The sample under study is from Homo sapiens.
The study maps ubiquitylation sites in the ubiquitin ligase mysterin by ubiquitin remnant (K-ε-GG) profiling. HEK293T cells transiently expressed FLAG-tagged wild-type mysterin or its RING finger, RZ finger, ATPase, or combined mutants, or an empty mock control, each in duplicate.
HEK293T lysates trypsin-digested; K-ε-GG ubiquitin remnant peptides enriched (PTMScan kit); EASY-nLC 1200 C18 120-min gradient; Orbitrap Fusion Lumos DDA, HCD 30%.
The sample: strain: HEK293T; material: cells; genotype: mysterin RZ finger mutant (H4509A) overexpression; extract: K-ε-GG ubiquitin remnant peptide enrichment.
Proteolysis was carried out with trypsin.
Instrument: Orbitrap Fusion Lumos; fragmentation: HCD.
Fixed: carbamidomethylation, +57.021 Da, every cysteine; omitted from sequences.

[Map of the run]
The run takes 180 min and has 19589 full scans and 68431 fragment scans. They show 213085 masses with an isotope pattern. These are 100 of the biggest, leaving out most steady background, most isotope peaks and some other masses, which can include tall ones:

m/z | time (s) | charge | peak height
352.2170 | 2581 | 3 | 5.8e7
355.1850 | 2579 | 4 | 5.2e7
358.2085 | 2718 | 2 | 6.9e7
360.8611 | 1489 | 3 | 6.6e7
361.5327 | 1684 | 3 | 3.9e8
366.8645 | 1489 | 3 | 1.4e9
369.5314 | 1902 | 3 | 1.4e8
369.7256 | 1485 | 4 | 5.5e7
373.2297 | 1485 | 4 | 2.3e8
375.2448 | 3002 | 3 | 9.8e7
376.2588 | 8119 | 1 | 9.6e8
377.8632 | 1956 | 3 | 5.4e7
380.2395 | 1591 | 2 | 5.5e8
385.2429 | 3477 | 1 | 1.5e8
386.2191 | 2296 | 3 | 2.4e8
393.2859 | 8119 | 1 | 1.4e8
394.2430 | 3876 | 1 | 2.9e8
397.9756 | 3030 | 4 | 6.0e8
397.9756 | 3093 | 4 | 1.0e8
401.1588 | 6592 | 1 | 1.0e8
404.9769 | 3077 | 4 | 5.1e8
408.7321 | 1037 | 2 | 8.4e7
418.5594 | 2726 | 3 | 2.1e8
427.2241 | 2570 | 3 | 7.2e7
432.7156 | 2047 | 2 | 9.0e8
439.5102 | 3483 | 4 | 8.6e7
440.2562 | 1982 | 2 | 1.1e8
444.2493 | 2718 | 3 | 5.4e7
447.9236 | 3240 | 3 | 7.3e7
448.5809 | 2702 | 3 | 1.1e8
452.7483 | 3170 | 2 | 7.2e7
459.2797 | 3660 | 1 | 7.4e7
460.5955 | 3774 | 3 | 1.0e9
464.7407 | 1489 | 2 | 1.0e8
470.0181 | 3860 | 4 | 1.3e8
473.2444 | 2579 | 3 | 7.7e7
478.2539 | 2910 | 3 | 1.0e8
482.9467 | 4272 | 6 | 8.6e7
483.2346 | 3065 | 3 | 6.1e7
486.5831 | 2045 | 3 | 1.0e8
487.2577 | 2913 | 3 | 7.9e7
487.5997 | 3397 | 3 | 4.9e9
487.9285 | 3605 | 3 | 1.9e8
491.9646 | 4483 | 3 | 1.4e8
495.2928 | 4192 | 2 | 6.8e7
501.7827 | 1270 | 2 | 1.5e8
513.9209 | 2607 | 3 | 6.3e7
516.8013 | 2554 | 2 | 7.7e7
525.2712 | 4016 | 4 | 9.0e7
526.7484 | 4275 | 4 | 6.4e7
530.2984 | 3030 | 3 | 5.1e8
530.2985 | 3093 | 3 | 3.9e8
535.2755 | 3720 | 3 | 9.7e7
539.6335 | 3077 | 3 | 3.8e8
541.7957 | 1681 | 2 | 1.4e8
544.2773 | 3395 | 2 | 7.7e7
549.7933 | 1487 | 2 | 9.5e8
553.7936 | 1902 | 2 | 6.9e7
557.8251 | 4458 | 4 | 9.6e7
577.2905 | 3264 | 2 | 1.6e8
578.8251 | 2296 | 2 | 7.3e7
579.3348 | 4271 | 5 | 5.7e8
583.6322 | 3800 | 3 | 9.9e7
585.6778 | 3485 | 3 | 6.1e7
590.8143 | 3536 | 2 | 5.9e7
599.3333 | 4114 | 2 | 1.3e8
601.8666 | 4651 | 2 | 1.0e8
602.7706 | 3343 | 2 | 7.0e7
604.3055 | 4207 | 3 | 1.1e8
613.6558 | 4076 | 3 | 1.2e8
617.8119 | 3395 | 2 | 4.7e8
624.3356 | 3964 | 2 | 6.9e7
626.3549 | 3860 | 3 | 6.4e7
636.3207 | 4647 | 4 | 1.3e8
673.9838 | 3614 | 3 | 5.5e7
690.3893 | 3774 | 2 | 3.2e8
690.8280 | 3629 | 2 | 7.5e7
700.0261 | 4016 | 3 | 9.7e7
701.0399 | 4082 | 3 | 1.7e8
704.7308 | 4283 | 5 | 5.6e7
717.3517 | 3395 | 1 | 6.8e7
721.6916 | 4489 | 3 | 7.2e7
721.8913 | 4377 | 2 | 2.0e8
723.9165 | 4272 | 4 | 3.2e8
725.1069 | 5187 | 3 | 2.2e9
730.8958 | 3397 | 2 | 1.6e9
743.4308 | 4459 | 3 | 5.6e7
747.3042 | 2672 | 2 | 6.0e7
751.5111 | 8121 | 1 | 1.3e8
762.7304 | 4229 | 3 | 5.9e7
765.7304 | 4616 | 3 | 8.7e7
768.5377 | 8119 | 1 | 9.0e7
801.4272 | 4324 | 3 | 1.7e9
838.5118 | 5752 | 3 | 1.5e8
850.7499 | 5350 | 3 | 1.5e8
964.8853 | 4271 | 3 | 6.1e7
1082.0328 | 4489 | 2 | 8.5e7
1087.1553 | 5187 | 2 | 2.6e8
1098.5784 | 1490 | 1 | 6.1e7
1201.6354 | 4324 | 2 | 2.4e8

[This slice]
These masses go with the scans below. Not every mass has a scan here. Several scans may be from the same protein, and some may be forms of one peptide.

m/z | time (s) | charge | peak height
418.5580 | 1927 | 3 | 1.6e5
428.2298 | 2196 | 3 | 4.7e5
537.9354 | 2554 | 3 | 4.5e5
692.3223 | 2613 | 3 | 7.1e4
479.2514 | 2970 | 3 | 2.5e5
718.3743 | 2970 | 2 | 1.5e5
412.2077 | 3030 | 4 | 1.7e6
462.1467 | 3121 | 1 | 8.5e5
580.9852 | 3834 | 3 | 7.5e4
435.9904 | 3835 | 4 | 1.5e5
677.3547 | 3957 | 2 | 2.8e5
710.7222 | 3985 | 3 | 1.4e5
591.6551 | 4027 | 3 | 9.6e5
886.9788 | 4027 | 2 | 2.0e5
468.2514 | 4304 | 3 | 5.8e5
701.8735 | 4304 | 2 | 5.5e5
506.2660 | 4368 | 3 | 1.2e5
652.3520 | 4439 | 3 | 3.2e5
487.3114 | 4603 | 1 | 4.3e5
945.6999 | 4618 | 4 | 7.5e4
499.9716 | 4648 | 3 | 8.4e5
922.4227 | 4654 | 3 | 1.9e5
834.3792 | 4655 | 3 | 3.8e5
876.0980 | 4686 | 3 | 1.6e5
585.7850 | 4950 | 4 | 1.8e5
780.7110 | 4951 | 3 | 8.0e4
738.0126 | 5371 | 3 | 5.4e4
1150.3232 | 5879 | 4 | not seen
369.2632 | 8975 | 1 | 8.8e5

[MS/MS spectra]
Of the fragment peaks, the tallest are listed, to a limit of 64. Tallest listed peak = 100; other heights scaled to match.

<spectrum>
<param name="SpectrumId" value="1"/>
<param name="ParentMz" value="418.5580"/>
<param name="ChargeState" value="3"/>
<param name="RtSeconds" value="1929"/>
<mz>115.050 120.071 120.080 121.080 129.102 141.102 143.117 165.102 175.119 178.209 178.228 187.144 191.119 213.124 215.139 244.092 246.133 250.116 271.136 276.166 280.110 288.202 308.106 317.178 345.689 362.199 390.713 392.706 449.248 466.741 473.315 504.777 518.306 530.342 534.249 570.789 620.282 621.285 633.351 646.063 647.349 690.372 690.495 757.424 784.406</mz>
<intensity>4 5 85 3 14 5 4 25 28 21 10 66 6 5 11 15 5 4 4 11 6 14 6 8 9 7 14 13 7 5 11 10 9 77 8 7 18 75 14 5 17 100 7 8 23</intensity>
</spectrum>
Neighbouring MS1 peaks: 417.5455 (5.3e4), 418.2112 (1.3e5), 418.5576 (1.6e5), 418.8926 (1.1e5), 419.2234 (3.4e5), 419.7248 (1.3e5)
Matches:
1) LDQIHETK(gg)R (confidence 0.90)
Peak labels: 175.119 y1; 518.306 y3; 647.349 y4; 784.406 y5; 392.706 y5²⁺; 449.248 y6²⁺; 570.789 y8²⁺

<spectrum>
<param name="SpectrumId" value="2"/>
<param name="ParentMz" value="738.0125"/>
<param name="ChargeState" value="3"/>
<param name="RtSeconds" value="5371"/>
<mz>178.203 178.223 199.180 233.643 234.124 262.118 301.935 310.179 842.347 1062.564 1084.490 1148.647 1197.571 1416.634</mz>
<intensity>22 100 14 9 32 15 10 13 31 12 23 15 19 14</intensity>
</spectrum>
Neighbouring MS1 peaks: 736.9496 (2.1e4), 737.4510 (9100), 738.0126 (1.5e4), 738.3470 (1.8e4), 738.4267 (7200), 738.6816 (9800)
Matches:
1) NFATSLYSMIK(gg)GDTSGDYK (confidence 0.90)
Peak labels: 310.179 y2; 842.347 y8; 1084.490 y9; 1197.571 y10; 262.118 b2; 234.124 a2

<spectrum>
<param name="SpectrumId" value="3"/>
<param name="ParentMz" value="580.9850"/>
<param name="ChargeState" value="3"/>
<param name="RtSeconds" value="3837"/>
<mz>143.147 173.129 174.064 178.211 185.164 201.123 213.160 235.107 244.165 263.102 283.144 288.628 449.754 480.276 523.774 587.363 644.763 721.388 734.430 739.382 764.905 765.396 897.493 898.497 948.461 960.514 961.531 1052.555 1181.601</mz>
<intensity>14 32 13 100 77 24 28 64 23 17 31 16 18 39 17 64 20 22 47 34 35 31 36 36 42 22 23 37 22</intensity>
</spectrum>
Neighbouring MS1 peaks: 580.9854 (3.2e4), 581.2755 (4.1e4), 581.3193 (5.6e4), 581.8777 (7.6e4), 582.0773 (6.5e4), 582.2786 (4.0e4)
Matches:
1) LVSFLEAK(gg)AENLHR (confidence 0.90)
Peak labels: 739.382 y6; 1052.555 y8; 1181.601 y9; 721.388 y11²⁺; 764.905 y12²⁺; 213.160 b2; 185.164 a2

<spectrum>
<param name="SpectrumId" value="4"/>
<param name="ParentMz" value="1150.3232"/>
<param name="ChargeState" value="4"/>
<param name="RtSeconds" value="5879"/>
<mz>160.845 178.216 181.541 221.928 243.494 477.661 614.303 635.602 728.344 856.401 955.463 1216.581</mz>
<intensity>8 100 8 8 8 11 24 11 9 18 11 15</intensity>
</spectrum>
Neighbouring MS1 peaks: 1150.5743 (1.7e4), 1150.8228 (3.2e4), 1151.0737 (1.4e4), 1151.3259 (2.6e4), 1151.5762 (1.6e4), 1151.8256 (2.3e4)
Matches:
1) DLGNLVLRPFGLSTENFQIK(gg)QDSSTGSYSINFVQNPNNNR (confidence 0.60)
Peak labels: 614.303 y5; 728.344 y6; 856.401 y7; 955.463 y8; 1216.581 y10

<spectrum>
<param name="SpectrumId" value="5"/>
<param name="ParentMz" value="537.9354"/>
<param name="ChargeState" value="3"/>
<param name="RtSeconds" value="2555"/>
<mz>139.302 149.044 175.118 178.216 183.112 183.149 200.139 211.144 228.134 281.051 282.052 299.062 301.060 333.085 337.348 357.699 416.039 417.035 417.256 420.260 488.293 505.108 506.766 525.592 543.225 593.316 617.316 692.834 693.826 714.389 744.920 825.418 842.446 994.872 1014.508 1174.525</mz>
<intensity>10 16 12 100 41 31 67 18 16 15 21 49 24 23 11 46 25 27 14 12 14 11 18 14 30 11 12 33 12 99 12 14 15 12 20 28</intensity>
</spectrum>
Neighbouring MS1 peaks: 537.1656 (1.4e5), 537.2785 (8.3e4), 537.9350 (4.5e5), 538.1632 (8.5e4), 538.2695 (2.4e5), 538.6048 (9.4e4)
Matches:
1) QVPICGDQPEAK(gg)R (confidence 0.99)
Peak labels: 175.118 y1; 417.256 y2; 488.293 y3; 714.389 y5; 357.699 y5²⁺; 842.446 y6; 1174.525 y9; 692.834 y11²⁺; 228.134 b2; 825.418 y6-NH3; 420.260 b4-H2O; 200.139 a2; 183.149 internal-PI-CO; 211.144 internal-PI; 333.085 internal-CGD; 543.225 internal-PICGD

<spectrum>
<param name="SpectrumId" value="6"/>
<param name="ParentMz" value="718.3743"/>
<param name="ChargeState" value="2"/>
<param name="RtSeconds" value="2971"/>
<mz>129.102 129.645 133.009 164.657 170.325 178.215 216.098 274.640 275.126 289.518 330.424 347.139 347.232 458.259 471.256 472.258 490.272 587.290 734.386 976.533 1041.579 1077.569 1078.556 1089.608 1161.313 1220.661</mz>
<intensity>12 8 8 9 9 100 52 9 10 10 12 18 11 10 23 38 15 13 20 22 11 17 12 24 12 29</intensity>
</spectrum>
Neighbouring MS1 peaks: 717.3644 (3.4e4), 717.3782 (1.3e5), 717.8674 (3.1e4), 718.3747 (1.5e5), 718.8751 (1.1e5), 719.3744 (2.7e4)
Matches:
1) SQMLK(gg)QMQLSK (confidence 0.99)
Peak labels: 347.232 y3; 734.386 y6; 976.533 y7; 1089.608 y8; 1220.661 y9; 216.098 b2; 347.139 b3; 129.102 y1-H2O; 458.259 y4-NH3

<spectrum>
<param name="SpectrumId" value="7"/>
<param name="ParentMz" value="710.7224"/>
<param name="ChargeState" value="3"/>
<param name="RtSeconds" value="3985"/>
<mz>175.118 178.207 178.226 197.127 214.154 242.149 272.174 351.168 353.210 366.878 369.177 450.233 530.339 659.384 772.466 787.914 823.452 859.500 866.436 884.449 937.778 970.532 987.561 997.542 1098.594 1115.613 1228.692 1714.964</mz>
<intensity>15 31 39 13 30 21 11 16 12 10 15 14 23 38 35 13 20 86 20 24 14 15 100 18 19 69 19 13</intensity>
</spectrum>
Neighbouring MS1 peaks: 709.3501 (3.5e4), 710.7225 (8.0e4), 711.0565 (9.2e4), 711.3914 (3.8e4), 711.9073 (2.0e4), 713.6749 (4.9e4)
Matches:
1) QLGSVATGSTLQQSLELK(gg)R (confidence 0.99)
Peak labels: 175.118 y1; 530.339 y3; 659.384 y4; 772.466 y5; 859.500 y6; 987.561 y7; 1115.613 y8; 1228.692 y9; 787.914 y13²⁺; 823.452 y14²⁺; 242.149 b2; 970.532 y7-NH3; 1098.594 y8-NH3; 369.177 b4-NH3; 884.449 b10-H2O; 997.542 b11-H2O; 214.154 a2

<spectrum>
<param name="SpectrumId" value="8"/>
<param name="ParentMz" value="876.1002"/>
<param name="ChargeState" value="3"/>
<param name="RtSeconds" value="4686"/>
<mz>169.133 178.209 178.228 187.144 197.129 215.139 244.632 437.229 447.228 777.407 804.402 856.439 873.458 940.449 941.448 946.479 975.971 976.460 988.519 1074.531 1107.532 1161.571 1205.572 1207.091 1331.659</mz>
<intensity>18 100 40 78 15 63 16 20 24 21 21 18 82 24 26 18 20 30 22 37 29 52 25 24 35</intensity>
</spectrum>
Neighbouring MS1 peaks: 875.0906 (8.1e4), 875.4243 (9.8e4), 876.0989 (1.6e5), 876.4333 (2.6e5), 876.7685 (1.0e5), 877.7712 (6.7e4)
Matches:
1) TLFGTNLASQFDGLSSNPSK(gg)SQGR (confidence 0.90)
Peak labels: 447.228 y4; 873.458 y7; 437.229 y7²⁺; 1074.531 y9; 1161.571 y10; 1331.659 y12; 940.449 y17²⁺; 215.139 b2; 856.439 y7-NH3; 197.129 b2-H2O; 187.144 a2

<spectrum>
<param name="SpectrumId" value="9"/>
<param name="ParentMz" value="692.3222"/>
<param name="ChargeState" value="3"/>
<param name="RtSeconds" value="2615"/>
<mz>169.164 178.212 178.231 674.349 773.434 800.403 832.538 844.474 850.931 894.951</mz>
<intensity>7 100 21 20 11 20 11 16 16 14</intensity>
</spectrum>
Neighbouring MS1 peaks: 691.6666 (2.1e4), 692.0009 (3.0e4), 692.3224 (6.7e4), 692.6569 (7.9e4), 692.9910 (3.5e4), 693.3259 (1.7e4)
Matches:
1) DGDSTSTLEEHSEGK(gg)QIK (confidence 0.50)
2) DGDSTSTLEEHSEGKQIK(gg) (confidence 0.10)
Peak labels for the leading candidate: 800.403 y13²⁺; 850.931 y14²⁺

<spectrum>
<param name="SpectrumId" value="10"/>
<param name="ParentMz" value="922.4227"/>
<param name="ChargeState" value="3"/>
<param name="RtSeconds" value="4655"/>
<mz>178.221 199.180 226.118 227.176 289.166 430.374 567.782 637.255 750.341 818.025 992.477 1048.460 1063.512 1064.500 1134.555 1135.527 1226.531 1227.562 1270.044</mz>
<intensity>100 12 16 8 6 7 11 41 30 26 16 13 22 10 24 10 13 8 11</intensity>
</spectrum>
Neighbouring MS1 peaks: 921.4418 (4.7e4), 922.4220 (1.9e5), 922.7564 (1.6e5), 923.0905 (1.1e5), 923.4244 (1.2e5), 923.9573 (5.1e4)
Matches:
1) LLSPQMSGEEEDSDLAAK(gg)LGMCNR (confidence 0.90)
Peak labels: 289.166 y2; 637.255 y5; 750.341 y6; 992.477 y7; 1063.512 y8; 1134.555 y9; 567.782 y9²⁺; 1048.460 y18²⁺; 1226.531 y21²⁺; 818.025 y21³⁺; 1270.044 y22²⁺; 227.176 b2; 199.180 a2; 226.118 internal-PQ

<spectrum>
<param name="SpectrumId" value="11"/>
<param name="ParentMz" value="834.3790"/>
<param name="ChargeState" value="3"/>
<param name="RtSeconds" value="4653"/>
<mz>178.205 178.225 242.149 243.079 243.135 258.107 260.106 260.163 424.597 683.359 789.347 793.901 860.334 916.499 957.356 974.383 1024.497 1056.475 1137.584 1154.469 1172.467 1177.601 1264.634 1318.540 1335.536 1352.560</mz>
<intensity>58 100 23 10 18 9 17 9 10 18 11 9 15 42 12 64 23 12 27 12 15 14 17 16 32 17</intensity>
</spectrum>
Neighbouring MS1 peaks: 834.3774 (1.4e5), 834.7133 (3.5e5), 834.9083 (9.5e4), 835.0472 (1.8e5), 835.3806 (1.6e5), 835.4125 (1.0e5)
Matches:
1) MQNHGYENPTYK(gg)YLEQMQI (confidence 0.90)
Peak labels: 260.163 y2; 260.106 b2; 860.334 b7; 974.383 b8; 1172.467 b10; 1335.536 b11; 789.347 b12²⁺; 242.149 y2-H2O; 243.135 y2-NH3; 243.079 b2-NH3; 957.356 b8-NH3; 1154.469 b10-H2O; 1318.540 b11-NH3
Apparently also in the isolation window: EGAFSNFPISEETIK [z=2] - 258.107 b3; 916.499 y8; 1177.601 y10; 1264.634 y11

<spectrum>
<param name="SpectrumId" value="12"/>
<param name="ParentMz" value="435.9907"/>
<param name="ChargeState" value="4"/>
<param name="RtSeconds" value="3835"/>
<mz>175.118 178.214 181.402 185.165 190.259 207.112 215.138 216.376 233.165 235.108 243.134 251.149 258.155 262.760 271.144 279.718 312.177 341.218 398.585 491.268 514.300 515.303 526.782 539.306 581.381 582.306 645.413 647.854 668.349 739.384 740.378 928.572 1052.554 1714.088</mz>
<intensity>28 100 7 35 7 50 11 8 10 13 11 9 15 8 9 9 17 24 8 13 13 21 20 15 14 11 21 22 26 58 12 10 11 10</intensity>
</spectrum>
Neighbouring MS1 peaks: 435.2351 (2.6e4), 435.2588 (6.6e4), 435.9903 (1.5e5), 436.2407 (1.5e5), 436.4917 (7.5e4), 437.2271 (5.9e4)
Matches:
1) LVSFLEAK(gg)AENLHR (confidence 0.99)
Peak labels: 175.118 y1; 312.177 y2; 539.306 y4; 668.349 y5; 739.384 y6; 491.268 y7²⁺; 1052.554 y8; 526.782 y8²⁺; 647.854 y10²⁺; 582.306 y9-H2O²⁺; 185.165 a2

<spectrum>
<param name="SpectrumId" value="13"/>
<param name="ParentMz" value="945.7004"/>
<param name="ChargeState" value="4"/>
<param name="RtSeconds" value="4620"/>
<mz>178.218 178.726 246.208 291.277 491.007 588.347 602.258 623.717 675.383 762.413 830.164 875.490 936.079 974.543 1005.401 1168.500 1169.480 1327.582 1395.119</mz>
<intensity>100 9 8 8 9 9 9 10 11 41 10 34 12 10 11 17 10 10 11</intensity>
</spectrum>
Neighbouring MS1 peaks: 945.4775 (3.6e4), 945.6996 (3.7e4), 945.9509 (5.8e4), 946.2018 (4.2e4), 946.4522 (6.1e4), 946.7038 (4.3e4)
Matches:
1) EAMEHPYFYPVVK(gg)EQSQPCADNAVLSSGLTAAR (confidence 0.60)
Peak labels: 588.347 y6; 675.383 y7; 762.413 y8; 875.490 y9; 1005.401 b8; 1168.500 b9; 936.079 b23³⁺; 1395.119 b23-NH3²⁺

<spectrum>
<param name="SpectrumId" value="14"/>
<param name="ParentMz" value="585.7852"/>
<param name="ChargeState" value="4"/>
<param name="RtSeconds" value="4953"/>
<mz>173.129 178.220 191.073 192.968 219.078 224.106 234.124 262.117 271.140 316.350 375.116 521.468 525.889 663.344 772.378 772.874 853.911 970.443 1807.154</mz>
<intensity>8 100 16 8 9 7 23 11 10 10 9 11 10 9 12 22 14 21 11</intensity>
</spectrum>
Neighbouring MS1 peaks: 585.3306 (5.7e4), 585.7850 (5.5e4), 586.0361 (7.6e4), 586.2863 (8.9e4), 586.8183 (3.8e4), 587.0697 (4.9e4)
Matches:
1) NFATSLYSMIK(gg)GDTSGDYKK (confidence 0.85)
Peak labels: 970.443 y9; 663.344 y11²⁺; 772.378 y13²⁺; 853.911 y14²⁺; 262.117 b2; 234.124 a2; 772.874 y13²⁺ M+1

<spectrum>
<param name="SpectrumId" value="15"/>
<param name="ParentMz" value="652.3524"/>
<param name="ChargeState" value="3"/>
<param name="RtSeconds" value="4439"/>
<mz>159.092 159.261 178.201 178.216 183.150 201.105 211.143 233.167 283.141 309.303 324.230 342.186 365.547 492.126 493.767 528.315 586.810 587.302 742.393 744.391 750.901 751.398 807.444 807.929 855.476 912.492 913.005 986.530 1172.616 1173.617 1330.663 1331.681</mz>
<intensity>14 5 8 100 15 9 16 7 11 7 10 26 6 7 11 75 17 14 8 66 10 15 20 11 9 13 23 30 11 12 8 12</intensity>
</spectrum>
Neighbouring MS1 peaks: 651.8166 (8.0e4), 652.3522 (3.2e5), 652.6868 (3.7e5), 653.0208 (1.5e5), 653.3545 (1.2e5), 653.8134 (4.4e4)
Matches:
1) MPLIGLGTWK(gg)SEPGQVK (confidence 0.99)
Peak labels: 528.315 y5; 744.391 y7; 986.530 y8; 493.767 y8²⁺; 1172.616 y9; 586.810 y9²⁺; 1330.663 y11; 750.901 y13²⁺; 807.444 y14²⁺; 912.492 y16²⁺; 342.186 b3; 742.393 y13-NH3²⁺; 855.476 y15-NH3²⁺; 201.105 a2; 183.150 internal-PL-CO; 211.143 internal-PL; 283.141 internal-PGQ; 324.230 internal-PLI; 159.092 immonium W; 751.398 y13²⁺ M+1; 1173.617 y9 M+1

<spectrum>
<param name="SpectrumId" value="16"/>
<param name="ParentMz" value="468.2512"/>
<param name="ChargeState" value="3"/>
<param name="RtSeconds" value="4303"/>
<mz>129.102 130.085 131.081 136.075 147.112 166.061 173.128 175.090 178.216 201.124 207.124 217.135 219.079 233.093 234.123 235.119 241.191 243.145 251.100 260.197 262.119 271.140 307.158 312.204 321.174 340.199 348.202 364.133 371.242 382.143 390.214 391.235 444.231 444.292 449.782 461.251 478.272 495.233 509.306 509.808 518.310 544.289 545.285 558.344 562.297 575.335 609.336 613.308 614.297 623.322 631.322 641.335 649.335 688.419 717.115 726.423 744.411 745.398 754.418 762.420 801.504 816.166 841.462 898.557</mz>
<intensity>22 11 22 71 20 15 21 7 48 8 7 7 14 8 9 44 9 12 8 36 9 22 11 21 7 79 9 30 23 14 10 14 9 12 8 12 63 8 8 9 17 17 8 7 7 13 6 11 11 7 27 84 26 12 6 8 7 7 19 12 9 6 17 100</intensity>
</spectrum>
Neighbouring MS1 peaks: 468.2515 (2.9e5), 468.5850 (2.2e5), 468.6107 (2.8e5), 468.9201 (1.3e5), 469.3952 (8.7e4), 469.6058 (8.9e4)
Matches:
1) KNFATSLYSMIK (confidence 0.99)
Peak labels: 147.112 y1; 260.197 y2; 391.235 y3; 478.272 y4; 641.335 y5; 321.174 y5²⁺; 754.418 y6; 841.462 y7; 243.145 b2; 390.214 b3; 461.251 b4; 562.297 b5; 649.335 b6; 762.420 b7; 129.102 y1-H2O; 130.085 y1-NH3; 623.322 y5-H2O; 444.231 b4-NH3; 544.289 b5-H2O; 631.322 b6-H2O; 744.411 b7-H2O; 745.398 b7-NH3; 173.128 internal-SL-CO; 201.124 internal-SL; 219.079 internal-SM; 234.123 internal-NF-CO; 262.119 internal-NF; 364.133 internal-YSM-H2O; 382.143 internal-YSM; 136.075 immonium Y

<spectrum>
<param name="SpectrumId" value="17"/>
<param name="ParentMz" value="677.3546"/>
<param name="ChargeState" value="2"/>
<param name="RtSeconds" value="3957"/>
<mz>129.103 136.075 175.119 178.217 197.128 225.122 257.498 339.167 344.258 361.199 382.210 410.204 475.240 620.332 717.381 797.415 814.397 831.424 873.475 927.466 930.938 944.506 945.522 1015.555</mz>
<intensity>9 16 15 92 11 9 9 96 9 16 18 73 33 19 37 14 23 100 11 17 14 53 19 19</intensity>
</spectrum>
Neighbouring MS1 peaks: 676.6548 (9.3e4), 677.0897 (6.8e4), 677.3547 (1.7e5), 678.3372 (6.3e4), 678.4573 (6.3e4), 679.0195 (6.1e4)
Matches:
1) (pyro)-QLNALNK(gg)NWR (confidence 0.99)
Peak labels: 175.119 y1; 361.199 y2; 475.240 y3; 717.381 y4; 831.424 y5; 944.506 y6; 1015.555 y7; 225.122 b2; 339.167 b3; 410.204 b4; 814.397 y5-NH3; 197.128 a2; 382.210 a4

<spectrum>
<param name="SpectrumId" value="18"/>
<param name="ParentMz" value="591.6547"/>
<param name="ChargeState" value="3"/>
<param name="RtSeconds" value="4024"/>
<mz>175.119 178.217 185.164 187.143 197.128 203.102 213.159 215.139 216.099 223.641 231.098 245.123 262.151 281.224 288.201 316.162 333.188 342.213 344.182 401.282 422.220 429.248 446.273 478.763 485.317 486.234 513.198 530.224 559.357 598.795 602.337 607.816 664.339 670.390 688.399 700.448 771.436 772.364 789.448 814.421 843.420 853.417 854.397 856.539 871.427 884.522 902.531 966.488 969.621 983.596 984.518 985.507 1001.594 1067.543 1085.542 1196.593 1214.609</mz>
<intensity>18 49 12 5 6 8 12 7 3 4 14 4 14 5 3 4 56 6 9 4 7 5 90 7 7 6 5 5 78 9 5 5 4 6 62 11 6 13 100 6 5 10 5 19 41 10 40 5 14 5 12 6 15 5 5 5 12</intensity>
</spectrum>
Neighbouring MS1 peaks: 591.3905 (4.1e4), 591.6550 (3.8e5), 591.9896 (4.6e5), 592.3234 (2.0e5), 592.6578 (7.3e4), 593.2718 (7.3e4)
Matches:
1) GAGTNEK(gg)VLTEIIASR (confidence 0.99)
Peak labels: 175.119 y1; 262.151 y2; 333.188 y3; 446.273 y4; 223.641 y4²⁺; 559.357 y5; 688.399 y6; 789.448 y7; 902.531 y8; 1001.594 y9; 530.224 b6; 772.364 b7; 871.427 b8; 984.518 b9; 1085.542 b10; 1214.609 b11; 607.816 b11²⁺; 664.339 b12²⁺; 245.123 y2-NH3; 316.162 y3-NH3; 429.248 y4-NH3; 670.390 y6-H2O; 771.436 y7-H2O; 884.522 y8-H2O; 983.596 y9-H2O; 513.198 b6-NH3; 853.417 b8-H2O; 854.397 b8-NH3; 966.488 b9-H2O; 1067.543 b10-H2O; 1196.593 b11-H2O; 598.795 b11-H2O²⁺; 185.164 internal-VL-CO; 187.143 internal-LT-CO; 197.128 internal-LT-H2O; 203.102 internal-TE-CO; 213.159 internal-VL; 215.139 internal-LT; 216.099 internal-TN; 231.098 internal-TE; 342.213 internal-K(gg)V; 344.182 internal-LTE; 486.234 internal-NEK(gg)

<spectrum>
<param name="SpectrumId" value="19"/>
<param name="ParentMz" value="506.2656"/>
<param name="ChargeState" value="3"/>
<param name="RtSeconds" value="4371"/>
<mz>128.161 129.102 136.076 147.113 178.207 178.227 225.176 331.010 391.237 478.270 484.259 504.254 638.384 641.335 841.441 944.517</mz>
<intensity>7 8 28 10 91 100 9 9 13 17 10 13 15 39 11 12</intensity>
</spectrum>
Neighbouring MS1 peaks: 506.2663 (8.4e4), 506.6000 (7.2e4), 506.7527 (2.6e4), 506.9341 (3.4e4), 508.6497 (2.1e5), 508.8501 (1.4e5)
Compared with scan 16, the neutral mass is about 114.04 Da heavier. The peaks in common include scan 16's y1, y3, y4 and y5. Moved by the same mass: scan 16's b3 to 504.254.
Matches:
1) K(gg)NFATSLYSMIK (confidence 0.99)
Peak labels: 147.113 y1; 391.237 y3; 478.270 y4; 641.335 y5; 841.441 y7; 504.254 b3; 129.102 y1-H2O; 136.076 immonium Y

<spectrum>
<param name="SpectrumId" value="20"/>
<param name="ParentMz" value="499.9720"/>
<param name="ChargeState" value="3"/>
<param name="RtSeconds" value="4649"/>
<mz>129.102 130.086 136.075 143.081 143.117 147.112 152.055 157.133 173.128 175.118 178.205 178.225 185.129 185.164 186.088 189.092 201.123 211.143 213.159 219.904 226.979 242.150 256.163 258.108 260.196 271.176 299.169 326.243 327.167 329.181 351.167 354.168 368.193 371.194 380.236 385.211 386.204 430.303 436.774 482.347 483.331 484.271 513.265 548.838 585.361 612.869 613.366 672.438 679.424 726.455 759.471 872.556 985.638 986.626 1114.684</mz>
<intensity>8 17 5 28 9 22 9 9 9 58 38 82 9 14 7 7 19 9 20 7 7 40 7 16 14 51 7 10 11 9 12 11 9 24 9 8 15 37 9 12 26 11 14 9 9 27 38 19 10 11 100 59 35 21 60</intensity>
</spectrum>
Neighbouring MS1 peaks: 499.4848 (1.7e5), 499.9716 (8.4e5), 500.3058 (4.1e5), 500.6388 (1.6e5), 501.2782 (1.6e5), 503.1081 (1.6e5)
Matches:
1) AALQELLSK(gg)GLIK (confidence 0.99)
Peak labels: 147.112 y1; 260.196 y2; 430.303 y4; 672.438 y5; 759.471 y6; 380.236 y6²⁺; 872.556 y7; 436.774 y7²⁺; 985.638 y8; 1114.684 y9; 143.081 b2; 256.163 b3; 513.265 b5; 129.102 y1-H2O; 130.086 y1-NH3; 548.838 y9-H2O²⁺; 612.869 y10-H2O²⁺; 613.366 y10-NH3²⁺; 157.133 internal-AL-CO; 173.128 internal-LS-CO; 185.129 internal-AL; 201.123 internal-LS; 242.150 internal-LQ; 258.108 internal-QE; 371.194 internal-LQE; 484.271 internal-LQEL

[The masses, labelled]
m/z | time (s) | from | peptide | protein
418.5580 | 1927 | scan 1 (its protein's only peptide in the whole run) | LDQIHETK(gg)R | RABL3 (rests on one peptide)
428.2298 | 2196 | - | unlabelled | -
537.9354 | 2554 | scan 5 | QVPICGDQPEAK(gg)R | STEAP3
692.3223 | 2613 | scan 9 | DGDSTSTLEEHSEGK(gg)QIK (only a guess) | HTT, if the peptide is right
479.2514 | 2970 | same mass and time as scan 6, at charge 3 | SQMLK(gg)QMQLSK | SLC12A7
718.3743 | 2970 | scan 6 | SQMLK(gg)QMQLSK | SLC12A7
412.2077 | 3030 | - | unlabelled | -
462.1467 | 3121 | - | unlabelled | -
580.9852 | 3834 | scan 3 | LVSFLEAK(gg)AENLHR | HTT
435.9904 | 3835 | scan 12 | LVSFLEAK(gg)AENLHR | HTT
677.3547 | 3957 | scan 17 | (pyro)-QLNALNK(gg)NWR | AKR1A1
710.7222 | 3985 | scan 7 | QLGSVATGSTLQQSLELK(gg)R | TUBGCP2
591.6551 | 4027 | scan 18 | GAGTNEK(gg)VLTEIIASR | ANXA5
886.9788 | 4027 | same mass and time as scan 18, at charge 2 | GAGTNEK(gg)VLTEIIASR | ANXA5
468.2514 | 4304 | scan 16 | KNFATSLYSMIK | ANXA5
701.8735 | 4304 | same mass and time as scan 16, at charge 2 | KNFATSLYSMIK | ANXA5
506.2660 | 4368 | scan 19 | K(gg)NFATSLYSMIK | ANXA5
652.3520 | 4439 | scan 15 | MPLIGLGTWK(gg)SEPGQVK | AKR1A1
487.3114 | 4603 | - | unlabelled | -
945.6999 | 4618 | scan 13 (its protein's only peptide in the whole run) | EAMEHPYFYPVVK(gg)EQSQPCADNAVLSSGLTAAR (uncertain) | CSNK2A2, if the peptide is right (rests on one peptide)
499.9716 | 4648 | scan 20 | AALQELLSK(gg)GLIK | RPS25
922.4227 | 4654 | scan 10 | LLSPQMSGEEEDSDLAAK(gg)LGMCNR | HTT
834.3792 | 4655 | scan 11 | MQNHGYENPTYK(gg)YLEQMQI | APLP2
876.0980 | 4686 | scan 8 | TLFGTNLASQFDGLSSNPSK(gg)SQGR | HTT
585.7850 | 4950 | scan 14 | NFATSLYSMIK(gg)GDTSGDYKK | ANXA5
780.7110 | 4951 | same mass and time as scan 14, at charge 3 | NFATSLYSMIK(gg)GDTSGDYKK | ANXA5
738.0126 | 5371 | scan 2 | NFATSLYSMIK(gg)GDTSGDYK | ANXA5
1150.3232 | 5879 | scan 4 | DLGNLVLRPFGLSTENFQIK(gg)QDSSTGSYSINFVQNPNNNR (uncertain) | TTC1, if the peptide is right
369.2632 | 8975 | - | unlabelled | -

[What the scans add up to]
- Scans 2, 14, 16, 18 and 19: 4 peptides of Annexin A5 (ANXA5, P08758). These scans cover residues 102-117 and 290-310 of its 320 residues.
- Scans 3, 8, 10 and 12: 3 peptides of Huntingtin (HTT, P42858). These scans cover residues 879-892, 1318-1341 and 1868-1891 of its 3142 residues. Scan 9 may belong here too.
- Scans 15 and 17: 2 peptides of Aldo-keto reductase family 1 member A1 (AKR1A1, P14550). These scans cover residues 14-30 and 288-297 of its 325 residues.